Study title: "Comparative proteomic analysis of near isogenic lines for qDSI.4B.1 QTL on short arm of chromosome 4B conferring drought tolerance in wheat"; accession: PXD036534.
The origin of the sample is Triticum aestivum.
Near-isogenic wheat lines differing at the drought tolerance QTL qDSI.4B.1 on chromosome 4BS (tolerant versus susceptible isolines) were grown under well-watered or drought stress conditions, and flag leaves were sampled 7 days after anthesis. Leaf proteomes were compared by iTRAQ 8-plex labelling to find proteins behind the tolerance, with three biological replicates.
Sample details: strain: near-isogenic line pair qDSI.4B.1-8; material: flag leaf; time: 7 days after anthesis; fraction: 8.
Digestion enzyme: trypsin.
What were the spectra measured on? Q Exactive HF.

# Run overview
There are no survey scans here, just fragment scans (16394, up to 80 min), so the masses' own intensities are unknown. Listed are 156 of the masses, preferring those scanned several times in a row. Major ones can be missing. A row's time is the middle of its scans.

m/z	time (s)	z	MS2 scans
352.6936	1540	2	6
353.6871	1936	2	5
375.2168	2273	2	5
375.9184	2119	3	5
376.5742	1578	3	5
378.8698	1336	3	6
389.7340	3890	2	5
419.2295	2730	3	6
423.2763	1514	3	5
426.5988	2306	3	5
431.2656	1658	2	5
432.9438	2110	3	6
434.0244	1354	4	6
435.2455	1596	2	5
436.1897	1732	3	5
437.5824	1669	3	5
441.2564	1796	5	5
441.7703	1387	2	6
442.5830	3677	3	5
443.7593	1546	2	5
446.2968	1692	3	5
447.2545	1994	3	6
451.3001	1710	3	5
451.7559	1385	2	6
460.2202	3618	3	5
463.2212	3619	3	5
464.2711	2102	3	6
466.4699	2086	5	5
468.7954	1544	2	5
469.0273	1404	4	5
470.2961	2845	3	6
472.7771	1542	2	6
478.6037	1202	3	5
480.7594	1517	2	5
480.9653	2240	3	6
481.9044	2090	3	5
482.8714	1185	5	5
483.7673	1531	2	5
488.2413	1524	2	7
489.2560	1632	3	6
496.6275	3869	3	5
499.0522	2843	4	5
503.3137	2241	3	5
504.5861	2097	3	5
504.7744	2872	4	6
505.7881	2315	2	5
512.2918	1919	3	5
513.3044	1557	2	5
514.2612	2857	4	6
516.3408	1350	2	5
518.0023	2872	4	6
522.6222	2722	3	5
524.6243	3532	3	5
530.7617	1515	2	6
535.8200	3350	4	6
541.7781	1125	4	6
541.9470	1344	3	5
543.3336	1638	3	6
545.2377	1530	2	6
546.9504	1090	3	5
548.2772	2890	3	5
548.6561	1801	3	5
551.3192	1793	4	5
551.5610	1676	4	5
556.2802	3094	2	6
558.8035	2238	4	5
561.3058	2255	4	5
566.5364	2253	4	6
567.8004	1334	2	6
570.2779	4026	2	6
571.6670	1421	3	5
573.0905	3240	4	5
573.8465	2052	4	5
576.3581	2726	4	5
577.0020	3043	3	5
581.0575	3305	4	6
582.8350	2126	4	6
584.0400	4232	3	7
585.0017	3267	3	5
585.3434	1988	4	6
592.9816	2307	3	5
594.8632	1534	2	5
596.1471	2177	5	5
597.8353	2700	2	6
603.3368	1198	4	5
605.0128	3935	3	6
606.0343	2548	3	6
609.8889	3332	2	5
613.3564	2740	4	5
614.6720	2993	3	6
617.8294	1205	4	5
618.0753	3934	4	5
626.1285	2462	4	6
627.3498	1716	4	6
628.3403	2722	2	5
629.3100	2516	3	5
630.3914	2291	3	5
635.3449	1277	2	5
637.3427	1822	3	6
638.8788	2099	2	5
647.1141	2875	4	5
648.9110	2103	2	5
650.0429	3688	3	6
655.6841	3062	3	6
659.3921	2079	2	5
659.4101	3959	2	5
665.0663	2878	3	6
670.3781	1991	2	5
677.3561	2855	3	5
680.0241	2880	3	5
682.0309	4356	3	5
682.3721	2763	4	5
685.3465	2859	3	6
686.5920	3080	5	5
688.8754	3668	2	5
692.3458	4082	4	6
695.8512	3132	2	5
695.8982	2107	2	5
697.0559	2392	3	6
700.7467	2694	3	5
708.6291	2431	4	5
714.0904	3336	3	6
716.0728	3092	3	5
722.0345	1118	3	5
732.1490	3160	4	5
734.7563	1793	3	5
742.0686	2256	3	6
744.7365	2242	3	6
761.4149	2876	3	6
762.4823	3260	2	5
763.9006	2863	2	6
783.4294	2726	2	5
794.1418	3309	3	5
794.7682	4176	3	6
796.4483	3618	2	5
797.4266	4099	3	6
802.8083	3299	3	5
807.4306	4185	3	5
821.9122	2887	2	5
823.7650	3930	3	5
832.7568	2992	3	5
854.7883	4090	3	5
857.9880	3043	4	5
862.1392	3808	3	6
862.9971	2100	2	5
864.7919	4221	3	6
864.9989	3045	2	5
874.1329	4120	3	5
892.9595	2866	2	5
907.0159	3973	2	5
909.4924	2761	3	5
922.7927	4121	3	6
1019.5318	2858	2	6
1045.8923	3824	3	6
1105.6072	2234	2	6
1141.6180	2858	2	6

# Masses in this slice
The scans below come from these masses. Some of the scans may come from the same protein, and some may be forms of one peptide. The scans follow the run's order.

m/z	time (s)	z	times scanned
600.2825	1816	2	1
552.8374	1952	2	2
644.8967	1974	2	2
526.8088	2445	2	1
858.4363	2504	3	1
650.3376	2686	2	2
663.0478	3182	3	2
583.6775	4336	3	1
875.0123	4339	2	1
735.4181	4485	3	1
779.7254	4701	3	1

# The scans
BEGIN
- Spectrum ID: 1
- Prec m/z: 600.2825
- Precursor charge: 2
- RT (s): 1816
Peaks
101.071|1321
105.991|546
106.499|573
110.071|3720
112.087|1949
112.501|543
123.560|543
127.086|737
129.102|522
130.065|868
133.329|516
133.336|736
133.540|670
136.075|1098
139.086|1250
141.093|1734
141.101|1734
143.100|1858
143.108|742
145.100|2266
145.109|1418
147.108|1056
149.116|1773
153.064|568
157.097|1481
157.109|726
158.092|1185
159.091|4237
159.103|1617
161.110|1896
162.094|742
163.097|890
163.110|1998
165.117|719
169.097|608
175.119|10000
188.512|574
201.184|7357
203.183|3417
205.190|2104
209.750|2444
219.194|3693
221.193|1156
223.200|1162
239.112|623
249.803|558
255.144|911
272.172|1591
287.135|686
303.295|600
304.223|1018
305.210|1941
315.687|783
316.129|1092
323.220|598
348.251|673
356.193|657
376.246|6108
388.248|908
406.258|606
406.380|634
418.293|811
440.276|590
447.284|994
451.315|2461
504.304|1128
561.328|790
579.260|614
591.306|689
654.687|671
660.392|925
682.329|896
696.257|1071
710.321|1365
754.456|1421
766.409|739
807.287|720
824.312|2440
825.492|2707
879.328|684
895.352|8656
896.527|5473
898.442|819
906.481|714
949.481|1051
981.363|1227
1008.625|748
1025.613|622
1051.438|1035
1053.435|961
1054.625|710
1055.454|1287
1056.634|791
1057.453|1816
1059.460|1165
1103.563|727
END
Putative peptide: [iTRAQ8plex]-AQGC[Methylthio]WER
Certainty: toss-up
Lower-ranked matches: none in contention
From: 2-carboxy-D-arabinitol-1-phosphatase (LOC123091686, A0A3B6IPI3), if the peptide is right
Explained peaks: Imm-Q (101.071) | Imm-R-17 (112.087) | y1-18 (157.109) | y1-17 (158.092) | Imm-W (159.091) | y1 (175.119) | y2-17 (287.135) | intact tag (305.210) | a1 (348.251) | b1 (376.246) | b2 (504.304) | b3 (561.328) | a4 (682.329) | y5 (696.257) | b4 (710.321) | y6-17 (807.287) | y6 (824.312)

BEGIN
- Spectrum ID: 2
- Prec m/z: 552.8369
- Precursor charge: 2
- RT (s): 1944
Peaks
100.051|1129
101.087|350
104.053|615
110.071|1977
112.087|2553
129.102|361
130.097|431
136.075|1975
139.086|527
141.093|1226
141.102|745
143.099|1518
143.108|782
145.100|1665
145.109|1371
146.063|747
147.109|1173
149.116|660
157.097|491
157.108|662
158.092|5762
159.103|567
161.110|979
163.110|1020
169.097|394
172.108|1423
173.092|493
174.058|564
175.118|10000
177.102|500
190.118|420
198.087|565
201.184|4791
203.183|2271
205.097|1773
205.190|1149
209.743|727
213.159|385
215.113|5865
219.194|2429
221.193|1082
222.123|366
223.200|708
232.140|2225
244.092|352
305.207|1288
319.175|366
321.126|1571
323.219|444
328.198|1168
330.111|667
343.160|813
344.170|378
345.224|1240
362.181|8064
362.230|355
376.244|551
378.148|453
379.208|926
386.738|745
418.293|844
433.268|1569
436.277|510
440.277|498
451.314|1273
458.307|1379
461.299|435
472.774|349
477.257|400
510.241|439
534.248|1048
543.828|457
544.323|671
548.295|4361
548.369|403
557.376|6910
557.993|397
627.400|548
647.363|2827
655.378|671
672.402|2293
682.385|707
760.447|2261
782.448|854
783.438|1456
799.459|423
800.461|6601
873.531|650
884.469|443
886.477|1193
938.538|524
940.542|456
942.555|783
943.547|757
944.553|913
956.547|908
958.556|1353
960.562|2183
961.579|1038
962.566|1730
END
Putative peptide: [iTRAQ8plex]-AGDVIAVR
Certainty: near certain
Lower-ranked matches: none in contention
From: Cupin type-1 domain-containing protein (LOC123113029, A0A3B6LSA0)
Explained peaks: Imm-R-17 (112.087) | y1-18 (157.108) | y1-17 (158.092) | y1 (175.118) | y3-17 (328.198) | y3 (345.224) | b1 (376.244) | b2 (433.268) | y4 (458.307) | parent-18^2 (543.828) | parent-17^2 (544.323) | b3 (548.295) | y5 (557.376) | b4 (647.363) | y6-17 (655.378) | y6 (672.402) | b5 (760.447)

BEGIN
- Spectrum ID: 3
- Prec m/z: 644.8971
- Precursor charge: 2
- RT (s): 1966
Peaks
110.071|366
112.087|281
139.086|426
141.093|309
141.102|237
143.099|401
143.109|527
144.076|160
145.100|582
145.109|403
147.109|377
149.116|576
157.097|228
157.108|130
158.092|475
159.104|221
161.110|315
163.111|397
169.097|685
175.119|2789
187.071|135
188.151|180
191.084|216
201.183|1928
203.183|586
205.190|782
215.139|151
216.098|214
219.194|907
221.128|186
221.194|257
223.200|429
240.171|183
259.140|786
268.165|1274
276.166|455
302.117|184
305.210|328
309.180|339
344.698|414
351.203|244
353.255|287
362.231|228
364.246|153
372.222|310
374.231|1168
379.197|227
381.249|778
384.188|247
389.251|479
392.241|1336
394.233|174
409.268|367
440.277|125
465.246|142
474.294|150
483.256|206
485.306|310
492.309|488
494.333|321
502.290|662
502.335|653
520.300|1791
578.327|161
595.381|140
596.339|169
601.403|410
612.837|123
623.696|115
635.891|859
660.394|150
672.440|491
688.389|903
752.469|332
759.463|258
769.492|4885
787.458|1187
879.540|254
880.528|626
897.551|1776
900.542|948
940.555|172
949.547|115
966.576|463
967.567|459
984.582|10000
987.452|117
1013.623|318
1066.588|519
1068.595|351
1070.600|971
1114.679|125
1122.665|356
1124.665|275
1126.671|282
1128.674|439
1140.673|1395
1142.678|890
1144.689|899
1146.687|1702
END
Putative peptide: [iTRAQ8plex]-SQPAVLLTR
Certainty: near certain
Lower-ranked matches: none in contention
From: Cupin type-1 domain-containing protein (LOC123113029, A0A3B6LSA0)
Explained peaks: Imm-R-17 (112.087) | y1-18 (157.108) | y1-17 (158.092) | y1 (175.119) | y2-17 (259.140) | int(PAV) (268.165) | y2 (276.166) | intact tag (305.210) | a1 (364.246) | y3-17 (372.222) | int(PAVL) (381.249) | y3 (389.251) | b1 (392.241) | y8-18^2 (440.277) | y4-17 (485.306) | a2 (492.309) | int(PAVLL) (494.333) | b2-18 (502.290) | y4 (502.335) | b2 (520.300) | int(PAVLLT) (595.381) | y5 (601.403) | parent-18^2 (635.891) | a4 (660.394) | y6 (672.440) | b4 (688.389) | y7-17 (752.469) | a5 (759.463) | y7 (769.492) | b5 (787.458) | y8-18 (879.540) | y8-17 (880.528) | y8 (897.551) | b6 (900.542) | b7 (1013.623) | b8 (1114.679)

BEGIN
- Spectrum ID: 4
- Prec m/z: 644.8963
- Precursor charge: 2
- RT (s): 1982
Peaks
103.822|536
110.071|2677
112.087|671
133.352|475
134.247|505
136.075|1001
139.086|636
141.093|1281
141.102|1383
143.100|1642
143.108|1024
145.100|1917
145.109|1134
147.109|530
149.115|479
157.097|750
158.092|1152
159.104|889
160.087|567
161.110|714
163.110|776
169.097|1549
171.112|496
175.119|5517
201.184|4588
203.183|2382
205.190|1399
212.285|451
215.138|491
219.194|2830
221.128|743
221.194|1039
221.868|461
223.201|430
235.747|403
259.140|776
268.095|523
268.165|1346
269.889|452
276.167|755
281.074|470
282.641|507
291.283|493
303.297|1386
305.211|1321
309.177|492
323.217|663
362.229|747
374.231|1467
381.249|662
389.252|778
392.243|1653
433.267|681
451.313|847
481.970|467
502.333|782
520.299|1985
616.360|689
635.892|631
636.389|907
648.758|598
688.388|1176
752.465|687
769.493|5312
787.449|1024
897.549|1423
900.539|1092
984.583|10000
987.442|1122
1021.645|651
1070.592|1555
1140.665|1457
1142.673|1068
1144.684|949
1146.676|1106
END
Same precursor as scan 3 and at about the same time. Recurring here: that scan's b5, b6, y1, y2, y3, y4, y7 and y8.
Putative peptide: [iTRAQ8plex]-SQPAVLLTR
Certainty: near certain
Lower-ranked matches: none in contention
From: Cupin type-1 domain-containing protein (LOC123113029, A0A3B6LSA0)
Explained peaks: Imm-R-17 (112.087) | y1-17 (158.092) | y1 (175.119) | y2-17 (259.140) | int(PAV) (268.165) | y2 (276.167) | intact tag (305.211) | int(PAVL) (381.249) | y3 (389.252) | b1 (392.243) | y4 (502.333) | b2 (520.299) | parent-18^2 (635.892) | parent-17^2 (636.389) | b4 (688.388) | y7-17 (752.465) | y7 (769.493) | b5 (787.449) | y8 (897.549) | b6 (900.539)

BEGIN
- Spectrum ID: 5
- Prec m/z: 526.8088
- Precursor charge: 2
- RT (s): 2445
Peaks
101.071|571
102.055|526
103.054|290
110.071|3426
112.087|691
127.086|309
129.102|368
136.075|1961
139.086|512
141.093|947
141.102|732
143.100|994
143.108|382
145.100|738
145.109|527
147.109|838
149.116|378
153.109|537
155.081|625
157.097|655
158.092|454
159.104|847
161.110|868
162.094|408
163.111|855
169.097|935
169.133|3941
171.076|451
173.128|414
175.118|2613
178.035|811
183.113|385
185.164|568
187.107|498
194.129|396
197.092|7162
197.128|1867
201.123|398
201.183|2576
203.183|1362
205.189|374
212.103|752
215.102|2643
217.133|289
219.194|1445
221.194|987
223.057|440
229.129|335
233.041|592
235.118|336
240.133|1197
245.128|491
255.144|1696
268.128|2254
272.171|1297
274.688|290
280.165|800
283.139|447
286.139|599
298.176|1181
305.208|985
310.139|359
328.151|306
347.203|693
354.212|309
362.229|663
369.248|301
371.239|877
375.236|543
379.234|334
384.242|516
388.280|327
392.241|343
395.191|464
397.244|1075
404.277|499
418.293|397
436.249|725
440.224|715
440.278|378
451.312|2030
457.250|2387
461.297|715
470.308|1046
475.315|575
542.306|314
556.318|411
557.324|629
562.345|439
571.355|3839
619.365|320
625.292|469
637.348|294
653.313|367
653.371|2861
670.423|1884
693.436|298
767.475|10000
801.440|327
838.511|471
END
Putative peptide: [Acetyl]-ATAPVTVVPR
Certainty: near certain
Lower-ranked matches: none in contention
From: NADP-dependent oxidoreductase domain-containing protein (CFC21_017105, A0A9R1J2D7)
Explained peaks: Imm-R-17 (112.087) | y1-17 (158.092) | y1 (175.118) | a2 (187.107) | b2-18 (197.092) | b2 (215.102) | y2-17 (255.144) | b3-18 (268.128) | y2 (272.171) | int(PVT-18) (280.165) | b3 (286.139) | int(PVT) (298.176) | y3-17 (354.212) | y3 (371.239) | y7-18^2 (375.236) | y7^2 (384.242) | int(PVTV) (397.244) | y4 (470.308) | y5 (571.355) | y6 (670.423) | y7 (767.475) | y8 (838.511)

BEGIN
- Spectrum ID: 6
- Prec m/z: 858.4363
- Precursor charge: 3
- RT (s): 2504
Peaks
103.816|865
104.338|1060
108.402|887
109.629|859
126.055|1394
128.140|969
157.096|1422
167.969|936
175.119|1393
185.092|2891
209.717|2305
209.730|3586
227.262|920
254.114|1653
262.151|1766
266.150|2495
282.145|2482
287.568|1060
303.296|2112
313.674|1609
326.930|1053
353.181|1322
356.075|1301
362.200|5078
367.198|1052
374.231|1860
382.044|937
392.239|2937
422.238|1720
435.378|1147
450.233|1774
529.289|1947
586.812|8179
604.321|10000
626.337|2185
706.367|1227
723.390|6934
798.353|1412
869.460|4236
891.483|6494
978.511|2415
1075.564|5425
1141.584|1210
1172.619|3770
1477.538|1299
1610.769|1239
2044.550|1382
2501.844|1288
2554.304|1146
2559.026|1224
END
Putative peptide: [iTRAQ8plex]-SPDPPAPSSSSSPPSPAPPPAWR
Certainty: near certain
Lower-ranked matches: none in contention
From: NAD(+) diphosphatase (CFC21_107273, A0A9R1MFU5)
Explained peaks: int(PS-28) (157.096) | y1 (175.119) | int(PS) (185.092) | int(PPA) (266.150) | int(SPP) (282.145) | y5^2 (313.674) | int(PAPS) (353.181) | y6^2 (362.200) | b1 (392.239) | int(PPAPS) (450.233) | y4 (529.289) | y11^2 (586.812) | b3 (604.321) | y5 (626.337) | y6-17 (706.367) | y6 (723.390) | b6 (869.460) | y8 (891.483) | y9 (978.511) | y10 (1075.564) | y11 (1172.619)

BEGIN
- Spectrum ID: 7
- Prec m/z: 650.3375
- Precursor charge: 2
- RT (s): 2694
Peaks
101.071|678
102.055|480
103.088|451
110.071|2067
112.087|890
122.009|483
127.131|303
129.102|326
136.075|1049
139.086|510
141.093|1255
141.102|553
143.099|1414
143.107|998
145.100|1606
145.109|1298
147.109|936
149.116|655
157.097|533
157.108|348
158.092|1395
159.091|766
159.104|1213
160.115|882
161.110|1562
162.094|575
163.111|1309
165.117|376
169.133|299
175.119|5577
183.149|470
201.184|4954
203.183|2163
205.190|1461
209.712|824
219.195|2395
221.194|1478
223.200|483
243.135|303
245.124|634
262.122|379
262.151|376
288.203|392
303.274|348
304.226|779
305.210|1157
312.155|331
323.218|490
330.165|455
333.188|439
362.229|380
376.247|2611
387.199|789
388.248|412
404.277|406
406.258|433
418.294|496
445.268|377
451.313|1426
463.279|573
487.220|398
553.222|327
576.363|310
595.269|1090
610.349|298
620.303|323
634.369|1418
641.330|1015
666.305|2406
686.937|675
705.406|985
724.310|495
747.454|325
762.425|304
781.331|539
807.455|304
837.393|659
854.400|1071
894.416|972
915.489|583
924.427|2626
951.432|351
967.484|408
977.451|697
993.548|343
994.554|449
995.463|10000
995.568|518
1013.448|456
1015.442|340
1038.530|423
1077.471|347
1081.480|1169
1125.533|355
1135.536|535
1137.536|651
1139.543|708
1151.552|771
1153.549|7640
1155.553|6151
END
Putative peptide: [iTRAQ8plex]-ASLEC[Methylthio]LASR
Certainty: near certain
Lower-ranked matches: none in contention
From: Probable quinone oxidoreductase (CFC21_059688, A0A9R1GS50)
Explained peaks: Imm-E (102.055) | Imm-R-17 (112.087) | y1-18 (157.108) | y1-17 (158.092) | y1 (175.119) | y2-17 (245.124) | y2 (262.151) | intact tag (305.210) | y3 (333.188) | b1 (376.247) | b2-18 (445.268) | b2 (463.279) | b3 (576.363) | y5 (595.269) | parent-18^2 (641.330) | b4 (705.406) | y6 (724.310) | y7 (837.393) | b5 (854.400) | y8 (924.427) | b6 (967.484) | b7 (1038.530)

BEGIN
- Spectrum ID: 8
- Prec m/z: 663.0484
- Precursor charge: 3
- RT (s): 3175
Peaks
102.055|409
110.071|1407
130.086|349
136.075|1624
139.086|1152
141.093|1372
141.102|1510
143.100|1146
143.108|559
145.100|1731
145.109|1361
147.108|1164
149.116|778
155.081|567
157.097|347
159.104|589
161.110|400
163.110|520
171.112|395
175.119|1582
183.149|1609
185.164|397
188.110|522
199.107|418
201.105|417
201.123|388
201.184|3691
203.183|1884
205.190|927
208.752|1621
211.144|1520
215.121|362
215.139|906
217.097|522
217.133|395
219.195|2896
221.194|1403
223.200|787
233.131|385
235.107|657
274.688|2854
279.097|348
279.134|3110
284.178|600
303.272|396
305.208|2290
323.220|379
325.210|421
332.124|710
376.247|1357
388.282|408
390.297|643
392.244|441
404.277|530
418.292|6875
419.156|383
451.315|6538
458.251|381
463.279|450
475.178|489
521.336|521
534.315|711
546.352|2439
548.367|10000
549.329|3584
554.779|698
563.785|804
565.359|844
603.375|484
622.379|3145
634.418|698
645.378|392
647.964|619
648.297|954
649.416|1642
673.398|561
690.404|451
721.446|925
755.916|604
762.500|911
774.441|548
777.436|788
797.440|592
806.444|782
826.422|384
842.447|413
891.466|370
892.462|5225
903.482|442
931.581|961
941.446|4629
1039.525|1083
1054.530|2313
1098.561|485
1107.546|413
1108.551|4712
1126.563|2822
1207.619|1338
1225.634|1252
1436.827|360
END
Putative peptide: [iTRAQ8plex]-IQGSSDFSVLTPK[iTRAQ8plex]
Certainty: near certain
Lower-ranked matches: none in contention
From: 2-carboxy-D-arabinitol-1-phosphatase (LOC123091686, A0A3B6IPI3)
Explained peaks: y2^2 (274.688) | y3^2 (325.210) | a1 (390.297) | b1 (418.292) | y1 (451.315) | b2 (546.352) | y2 (548.367) | b3 (603.375) | y3 (649.416) | b4 (690.404) | y4 (762.500) | b5 (777.436) | b6 (892.462) | y6-17 (931.581) | b7 (1039.525) | a8 (1098.561) | b8-18 (1108.551) | b8 (1126.563) | b9-18 (1207.619) | b9 (1225.634)

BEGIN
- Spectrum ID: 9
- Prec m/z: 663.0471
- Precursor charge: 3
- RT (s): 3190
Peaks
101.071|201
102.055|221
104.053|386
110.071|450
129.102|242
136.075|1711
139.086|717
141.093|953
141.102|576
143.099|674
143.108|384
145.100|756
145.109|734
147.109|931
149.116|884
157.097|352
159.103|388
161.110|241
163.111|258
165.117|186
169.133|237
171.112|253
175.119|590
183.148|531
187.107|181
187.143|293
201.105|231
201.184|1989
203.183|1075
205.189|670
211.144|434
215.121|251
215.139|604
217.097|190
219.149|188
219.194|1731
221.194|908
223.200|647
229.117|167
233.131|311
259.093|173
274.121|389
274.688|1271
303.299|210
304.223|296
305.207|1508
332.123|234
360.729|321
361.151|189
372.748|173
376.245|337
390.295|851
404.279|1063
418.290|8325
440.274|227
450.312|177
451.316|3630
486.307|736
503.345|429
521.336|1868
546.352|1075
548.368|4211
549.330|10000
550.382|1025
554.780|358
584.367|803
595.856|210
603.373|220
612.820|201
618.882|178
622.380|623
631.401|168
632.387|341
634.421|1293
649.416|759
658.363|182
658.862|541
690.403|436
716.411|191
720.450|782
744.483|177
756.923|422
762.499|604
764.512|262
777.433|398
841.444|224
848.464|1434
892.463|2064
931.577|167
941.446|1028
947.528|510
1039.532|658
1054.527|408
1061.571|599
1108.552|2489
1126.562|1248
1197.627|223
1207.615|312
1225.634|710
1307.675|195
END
Same precursor as scan 8 and at about the same time. Shared peaks include scan 8's b7, b8, b9, y1, y2, y2^2, y3 and y4.
Putative peptide: [iTRAQ8plex]-IQGSSDFSVLTPK[iTRAQ8plex]
Certainty: near certain
Lower-ranked matches: none in contention
From: 2-carboxy-D-arabinitol-1-phosphatase (LOC123091686, A0A3B6IPI3)
Explained peaks: Imm-Q (101.071) | y2^2 (274.688) | y4-18^2 (372.748) | b1 (418.290) | y1 (451.316) | b2 (546.352) | y2 (548.368) | b3 (603.373) | y3-18 (631.401) | y3-17 (632.387) | y3 (649.416) | b4 (690.403) | y4-18 (744.483) | y4 (762.499) | b5 (777.433) | b6 (892.463) | y6-17 (931.577) | b7 (1039.532) | b8-18 (1108.552) | b8 (1126.562) | b9-18 (1207.615) | b9 (1225.634)
Apparently also in the isolation window: [iTRAQ8plex]-VVETDVNYTLVK[iTRAQ8plex] (3+, m/z 663.39): b2 (503.345) | y2 (550.382) | y4 (764.512) | b5 (848.464) | b6 (947.528) | b7 (1061.571)

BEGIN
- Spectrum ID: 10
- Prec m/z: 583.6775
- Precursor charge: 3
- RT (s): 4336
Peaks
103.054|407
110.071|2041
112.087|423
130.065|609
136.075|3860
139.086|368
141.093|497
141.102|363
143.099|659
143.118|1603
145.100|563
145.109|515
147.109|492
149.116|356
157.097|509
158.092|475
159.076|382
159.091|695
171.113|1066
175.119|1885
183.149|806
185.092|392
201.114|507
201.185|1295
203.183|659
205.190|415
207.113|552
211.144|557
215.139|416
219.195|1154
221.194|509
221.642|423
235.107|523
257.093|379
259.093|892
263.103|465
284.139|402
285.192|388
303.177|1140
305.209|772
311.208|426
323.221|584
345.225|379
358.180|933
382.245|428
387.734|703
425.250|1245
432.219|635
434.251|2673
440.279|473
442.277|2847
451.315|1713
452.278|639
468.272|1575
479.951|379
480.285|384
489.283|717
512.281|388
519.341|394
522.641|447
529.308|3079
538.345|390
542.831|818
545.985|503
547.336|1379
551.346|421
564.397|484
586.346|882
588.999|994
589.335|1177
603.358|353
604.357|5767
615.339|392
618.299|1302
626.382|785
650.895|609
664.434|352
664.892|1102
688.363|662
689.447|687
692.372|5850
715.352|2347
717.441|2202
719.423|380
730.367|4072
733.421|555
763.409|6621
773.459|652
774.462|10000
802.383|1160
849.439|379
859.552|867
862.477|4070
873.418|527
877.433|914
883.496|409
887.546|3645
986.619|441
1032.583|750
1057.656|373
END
Putative peptide: [iTRAQ8plex]-ELGIGIVAYSPLGR
Certainty: near certain
Lower-ranked matches: none in contention
From: NADP-dependent oxidoreductase domain-containing protein (CFC21_017105, A0A9R1J2D7)
Explained peaks: Imm-R-17 (112.087) | Imm-Y (136.075) | int(LG-28) (143.118) | int(SP-28) (157.097) | y1-17 (158.092) | int(LG) (171.113) | y1 (175.119) | int(PL-28) (183.149) | int(SP) (185.092) | int(AY-28) (207.113) | int(PL) (211.144) | y4^2 (221.642) | int(AY) (235.107) | y3 (345.225) | y4-17 (425.250) | b1 (434.251) | y4 (442.277) | y5-17 (512.281) | a2 (519.341) | y5 (529.308) | b2 (547.336) | b3-18 (586.346) | b3 (604.357) | a4 (689.447) | y6 (692.372) | b4 (717.441) | y7 (763.409) | b5 (774.462) | a6 (859.552) | y8 (862.477) | b6 (887.546) | b7 (986.619) | y10 (1032.583) | b8 (1057.656)
Apparently also in the isolation window: [iTRAQ8plex]-YFDFASPWEQR (3+, m/z 583.95): y2 (303.177) | y3 (432.219) | b2 (615.339) | y4 (618.299) | y5 (715.352) | b3 (730.367) | y6 (802.383) | y7 (873.418) | b4 (877.433)

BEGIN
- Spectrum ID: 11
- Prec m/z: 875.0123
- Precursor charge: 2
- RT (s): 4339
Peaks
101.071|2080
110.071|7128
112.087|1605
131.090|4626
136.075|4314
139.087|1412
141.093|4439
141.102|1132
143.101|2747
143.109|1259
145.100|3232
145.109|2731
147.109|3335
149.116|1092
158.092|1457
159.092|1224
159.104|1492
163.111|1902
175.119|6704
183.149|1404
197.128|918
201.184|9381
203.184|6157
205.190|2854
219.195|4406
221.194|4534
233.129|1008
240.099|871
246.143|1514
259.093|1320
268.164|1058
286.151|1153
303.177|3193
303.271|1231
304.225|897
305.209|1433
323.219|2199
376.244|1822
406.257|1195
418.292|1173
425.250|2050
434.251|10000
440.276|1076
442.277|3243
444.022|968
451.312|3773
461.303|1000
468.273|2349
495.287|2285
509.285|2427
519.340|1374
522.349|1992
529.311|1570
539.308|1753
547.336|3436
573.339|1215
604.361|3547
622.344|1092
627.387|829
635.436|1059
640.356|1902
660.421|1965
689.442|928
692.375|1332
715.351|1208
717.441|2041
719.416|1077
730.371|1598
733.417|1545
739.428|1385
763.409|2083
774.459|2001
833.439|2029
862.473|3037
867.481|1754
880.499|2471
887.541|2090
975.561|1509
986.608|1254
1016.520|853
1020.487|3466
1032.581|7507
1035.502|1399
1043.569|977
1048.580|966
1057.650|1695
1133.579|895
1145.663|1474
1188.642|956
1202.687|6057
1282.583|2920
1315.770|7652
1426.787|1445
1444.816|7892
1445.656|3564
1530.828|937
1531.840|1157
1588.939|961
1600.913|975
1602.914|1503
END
Same neutral mass as scan 10, in a different charge state and at about the same time. The peaks in common include that scan's b8, y1, y4, y5, y6, y7, y8 and y10.
Putative peptide: [iTRAQ8plex]-ELGIGIVAYSPLGR
Certainty: near certain
Lower-ranked matches: none in contention
From: NADP-dependent oxidoreductase domain-containing protein (CFC21_017105, A0A9R1J2D7)
Explained peaks: Imm-R-17 (112.087) | Imm-Y (136.075) | y1-17 (158.092) | y1 (175.119) | int(PLG) (268.164) | intact tag (305.209) | a1 (406.257) | y4-17 (425.250) | b1 (434.251) | y4 (442.277) | a2 (519.340) | y5 (529.311) | b2 (547.336) | y11^2 (573.339) | b3 (604.361) | y6 (692.375) | b4 (717.441) | y7 (763.409) | b5 (774.459) | y8 (862.473) | b6 (887.541) | y9 (975.561) | b7 (986.608) | y10 (1032.581) | b8 (1057.650) | y11 (1145.663) | y12 (1202.687) | y13 (1315.770)
Apparently also in the isolation window: [iTRAQ8plex]-YFDFASPWEQR (2+, m/z 875.43): y2 (303.177) | y5 (715.351) | b3 (730.371) | y8 (1020.487) | b6 (1035.502) | y10 (1282.583)

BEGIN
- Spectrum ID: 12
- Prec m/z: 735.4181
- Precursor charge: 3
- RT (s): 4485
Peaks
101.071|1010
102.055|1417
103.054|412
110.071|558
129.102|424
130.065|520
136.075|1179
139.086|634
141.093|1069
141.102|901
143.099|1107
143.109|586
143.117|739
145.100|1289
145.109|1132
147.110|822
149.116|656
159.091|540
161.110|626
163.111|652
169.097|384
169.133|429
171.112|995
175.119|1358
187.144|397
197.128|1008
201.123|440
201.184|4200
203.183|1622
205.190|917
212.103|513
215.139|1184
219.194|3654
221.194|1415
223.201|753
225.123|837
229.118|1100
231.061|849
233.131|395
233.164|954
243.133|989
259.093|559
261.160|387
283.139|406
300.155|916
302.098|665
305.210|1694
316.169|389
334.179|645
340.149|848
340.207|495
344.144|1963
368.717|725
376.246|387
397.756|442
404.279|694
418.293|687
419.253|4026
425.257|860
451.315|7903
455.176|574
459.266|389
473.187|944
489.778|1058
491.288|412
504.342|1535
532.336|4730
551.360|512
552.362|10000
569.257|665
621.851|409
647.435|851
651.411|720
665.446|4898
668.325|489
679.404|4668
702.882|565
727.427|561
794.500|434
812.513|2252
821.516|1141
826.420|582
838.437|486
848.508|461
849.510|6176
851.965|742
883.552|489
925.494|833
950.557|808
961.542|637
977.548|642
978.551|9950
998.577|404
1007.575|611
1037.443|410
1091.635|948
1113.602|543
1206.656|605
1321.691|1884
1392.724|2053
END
Putative peptide: [iTRAQ8plex]-NLFGLEIDDAFLTK[iTRAQ8plex]
Certainty: near certain
Lower-ranked matches: none in contention
From: 2-carboxy-D-arabinitol-1-phosphatase (LOC123091686, A0A3B6IPI3)
Explained peaks: Imm-E (102.055) | int(GL-28) (143.117) | int(GL) (171.112) | int(LT-28) (187.144) | int(LT-18) (197.128) | int(ID-28) (201.123) | int(LT) (215.139) | int(LE-18) (225.123) | int(ID) (229.118) | int(DD) (231.061) | int(LF-28) (233.164) | int(LE) (243.133) | int(LF) (261.160) | int(GLE) (300.155) | int(DDA) (302.098) | intact tag (305.210) | int(IDD) (344.144) | y4-18^2 (397.756) | b1 (419.253) | y1 (451.315) | int(EIDD) (473.187) | a2 (504.342) | b2 (532.336) | y2 (552.362) | y3-18 (647.435) | a3 (651.411) | y3 (665.446) | b3 (679.404) | y4-18 (794.500) | y4 (812.513) | a5 (821.516) | b5 (849.510) | y5 (883.552) | a6 (950.557) | b6 (978.551) | y6 (998.577) | b7 (1091.635) | y7 (1113.602) | b8 (1206.656) | b9 (1321.691) | b10 (1392.724)

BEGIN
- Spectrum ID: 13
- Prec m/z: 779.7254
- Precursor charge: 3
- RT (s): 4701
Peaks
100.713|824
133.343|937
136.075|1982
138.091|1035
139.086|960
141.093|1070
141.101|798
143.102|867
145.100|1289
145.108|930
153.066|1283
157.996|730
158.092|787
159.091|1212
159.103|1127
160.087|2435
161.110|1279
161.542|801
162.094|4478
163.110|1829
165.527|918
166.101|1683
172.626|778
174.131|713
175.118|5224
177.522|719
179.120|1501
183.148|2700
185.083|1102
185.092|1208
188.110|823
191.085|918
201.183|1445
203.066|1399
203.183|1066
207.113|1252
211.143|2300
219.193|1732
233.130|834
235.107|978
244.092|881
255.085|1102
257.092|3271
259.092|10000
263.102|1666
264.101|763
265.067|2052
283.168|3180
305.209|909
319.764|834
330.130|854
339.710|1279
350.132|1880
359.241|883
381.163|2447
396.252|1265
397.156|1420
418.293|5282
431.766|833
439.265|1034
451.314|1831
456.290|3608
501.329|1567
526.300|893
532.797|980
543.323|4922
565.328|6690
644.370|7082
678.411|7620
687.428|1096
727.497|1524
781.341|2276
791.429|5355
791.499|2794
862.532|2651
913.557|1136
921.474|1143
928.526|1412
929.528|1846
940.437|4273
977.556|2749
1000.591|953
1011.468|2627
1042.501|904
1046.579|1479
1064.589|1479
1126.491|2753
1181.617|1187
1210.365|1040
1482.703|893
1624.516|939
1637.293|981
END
Putative peptide: [iTRAQ8plex]-LM[Oxidation]LLADSFDAC[Methylthio]FTSPLAR
Certainty: near certain
Lower-ranked matches: none in contention
From: 2-carboxy-D-arabinitol-1-phosphatase (LOC123091686, A0A3B6IPI3)
Explained peaks: y1-17 (158.092) | y1 (175.118) | intact tag (305.209) | int(DSF) (350.132) | y3 (359.241) | b1 (418.293) | y4-17 (439.265) | y4 (456.290) | b2-64 (501.329) | y5-17 (526.300) | y5 (543.323) | b2 (565.328) | y6 (644.370) | b3 (678.411) | b4-64 (727.497) | y7 (791.429) | b4 (791.499) | b5 (862.532) | b6-64 (913.557) | y8 (940.437) | b6 (977.556) | b7-64 (1000.591) | y9 (1011.468) | b7-18 (1046.579) | b7 (1064.589) | y10 (1126.491)

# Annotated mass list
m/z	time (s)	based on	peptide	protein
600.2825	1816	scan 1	[iTRAQ8plex]-AQGC[Methylthio]WER (uncertain)	2-carboxy-D-arabinitol-1-phosphatase (A0A3B6IPI3), if the peptide is right
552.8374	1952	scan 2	[iTRAQ8plex]-AGDVIAVR	Cupin type-1 domain-containing protein (A0A3B6LSA0)
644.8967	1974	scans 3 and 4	[iTRAQ8plex]-SQPAVLLTR	Cupin type-1 domain-containing protein (A0A3B6LSA0)
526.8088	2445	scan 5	[Acetyl]-ATAPVTVVPR	NADP-dependent oxidoreductase domain-containing protein (A0A9R1J2D7)
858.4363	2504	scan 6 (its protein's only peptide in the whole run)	[iTRAQ8plex]-SPDPPAPSSSSSPPSPAPPPAWR	NAD(+) diphosphatase (A0A9R1MFU5) (rests on one peptide)
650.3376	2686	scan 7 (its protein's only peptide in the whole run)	[iTRAQ8plex]-ASLEC[Methylthio]LASR	Probable quinone oxidoreductase (A0A9R1GS50) (rests on one peptide)
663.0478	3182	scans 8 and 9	[iTRAQ8plex]-IQGSSDFSVLTPK[iTRAQ8plex]	2-carboxy-D-arabinitol-1-phosphatase (A0A3B6IPI3)
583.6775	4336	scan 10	[iTRAQ8plex]-ELGIGIVAYSPLGR	NADP-dependent oxidoreductase domain-containing protein (A0A9R1J2D7)
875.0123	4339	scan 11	[iTRAQ8plex]-ELGIGIVAYSPLGR	NADP-dependent oxidoreductase domain-containing protein (A0A9R1J2D7)
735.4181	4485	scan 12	[iTRAQ8plex]-NLFGLEIDDAFLTK[iTRAQ8plex]	2-carboxy-D-arabinitol-1-phosphatase (A0A3B6IPI3)
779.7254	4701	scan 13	[iTRAQ8plex]-LM[Oxidation]LLADSFDAC[Methylthio]FTSPLAR	2-carboxy-D-arabinitol-1-phosphatase (A0A3B6IPI3)

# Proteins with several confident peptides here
- Scans 2, 3 and 4: 2 peptides of Cupin type-1 domain-containing protein (LOC123113029, A0A3B6LSA0). These scans cover residues 82-89 and 164-172 of its 338 residues.
- Scans 5, 10 and 11: 2 peptides of NADP-dependent oxidoreductase domain-containing protein (CFC21_017105, A0A9R1J2D7). These scans cover residues 2-11 and 202-215 of its 347 residues.
- Scans 8, 9, 12 and 13: 3 peptides of 2-carboxy-D-arabinitol-1-phosphatase (LOC123091686, A0A3B6IPI3). These scans cover residues 69-81, 91-108 and 356-369 of its 495 residues. Scan 1 may belong here too.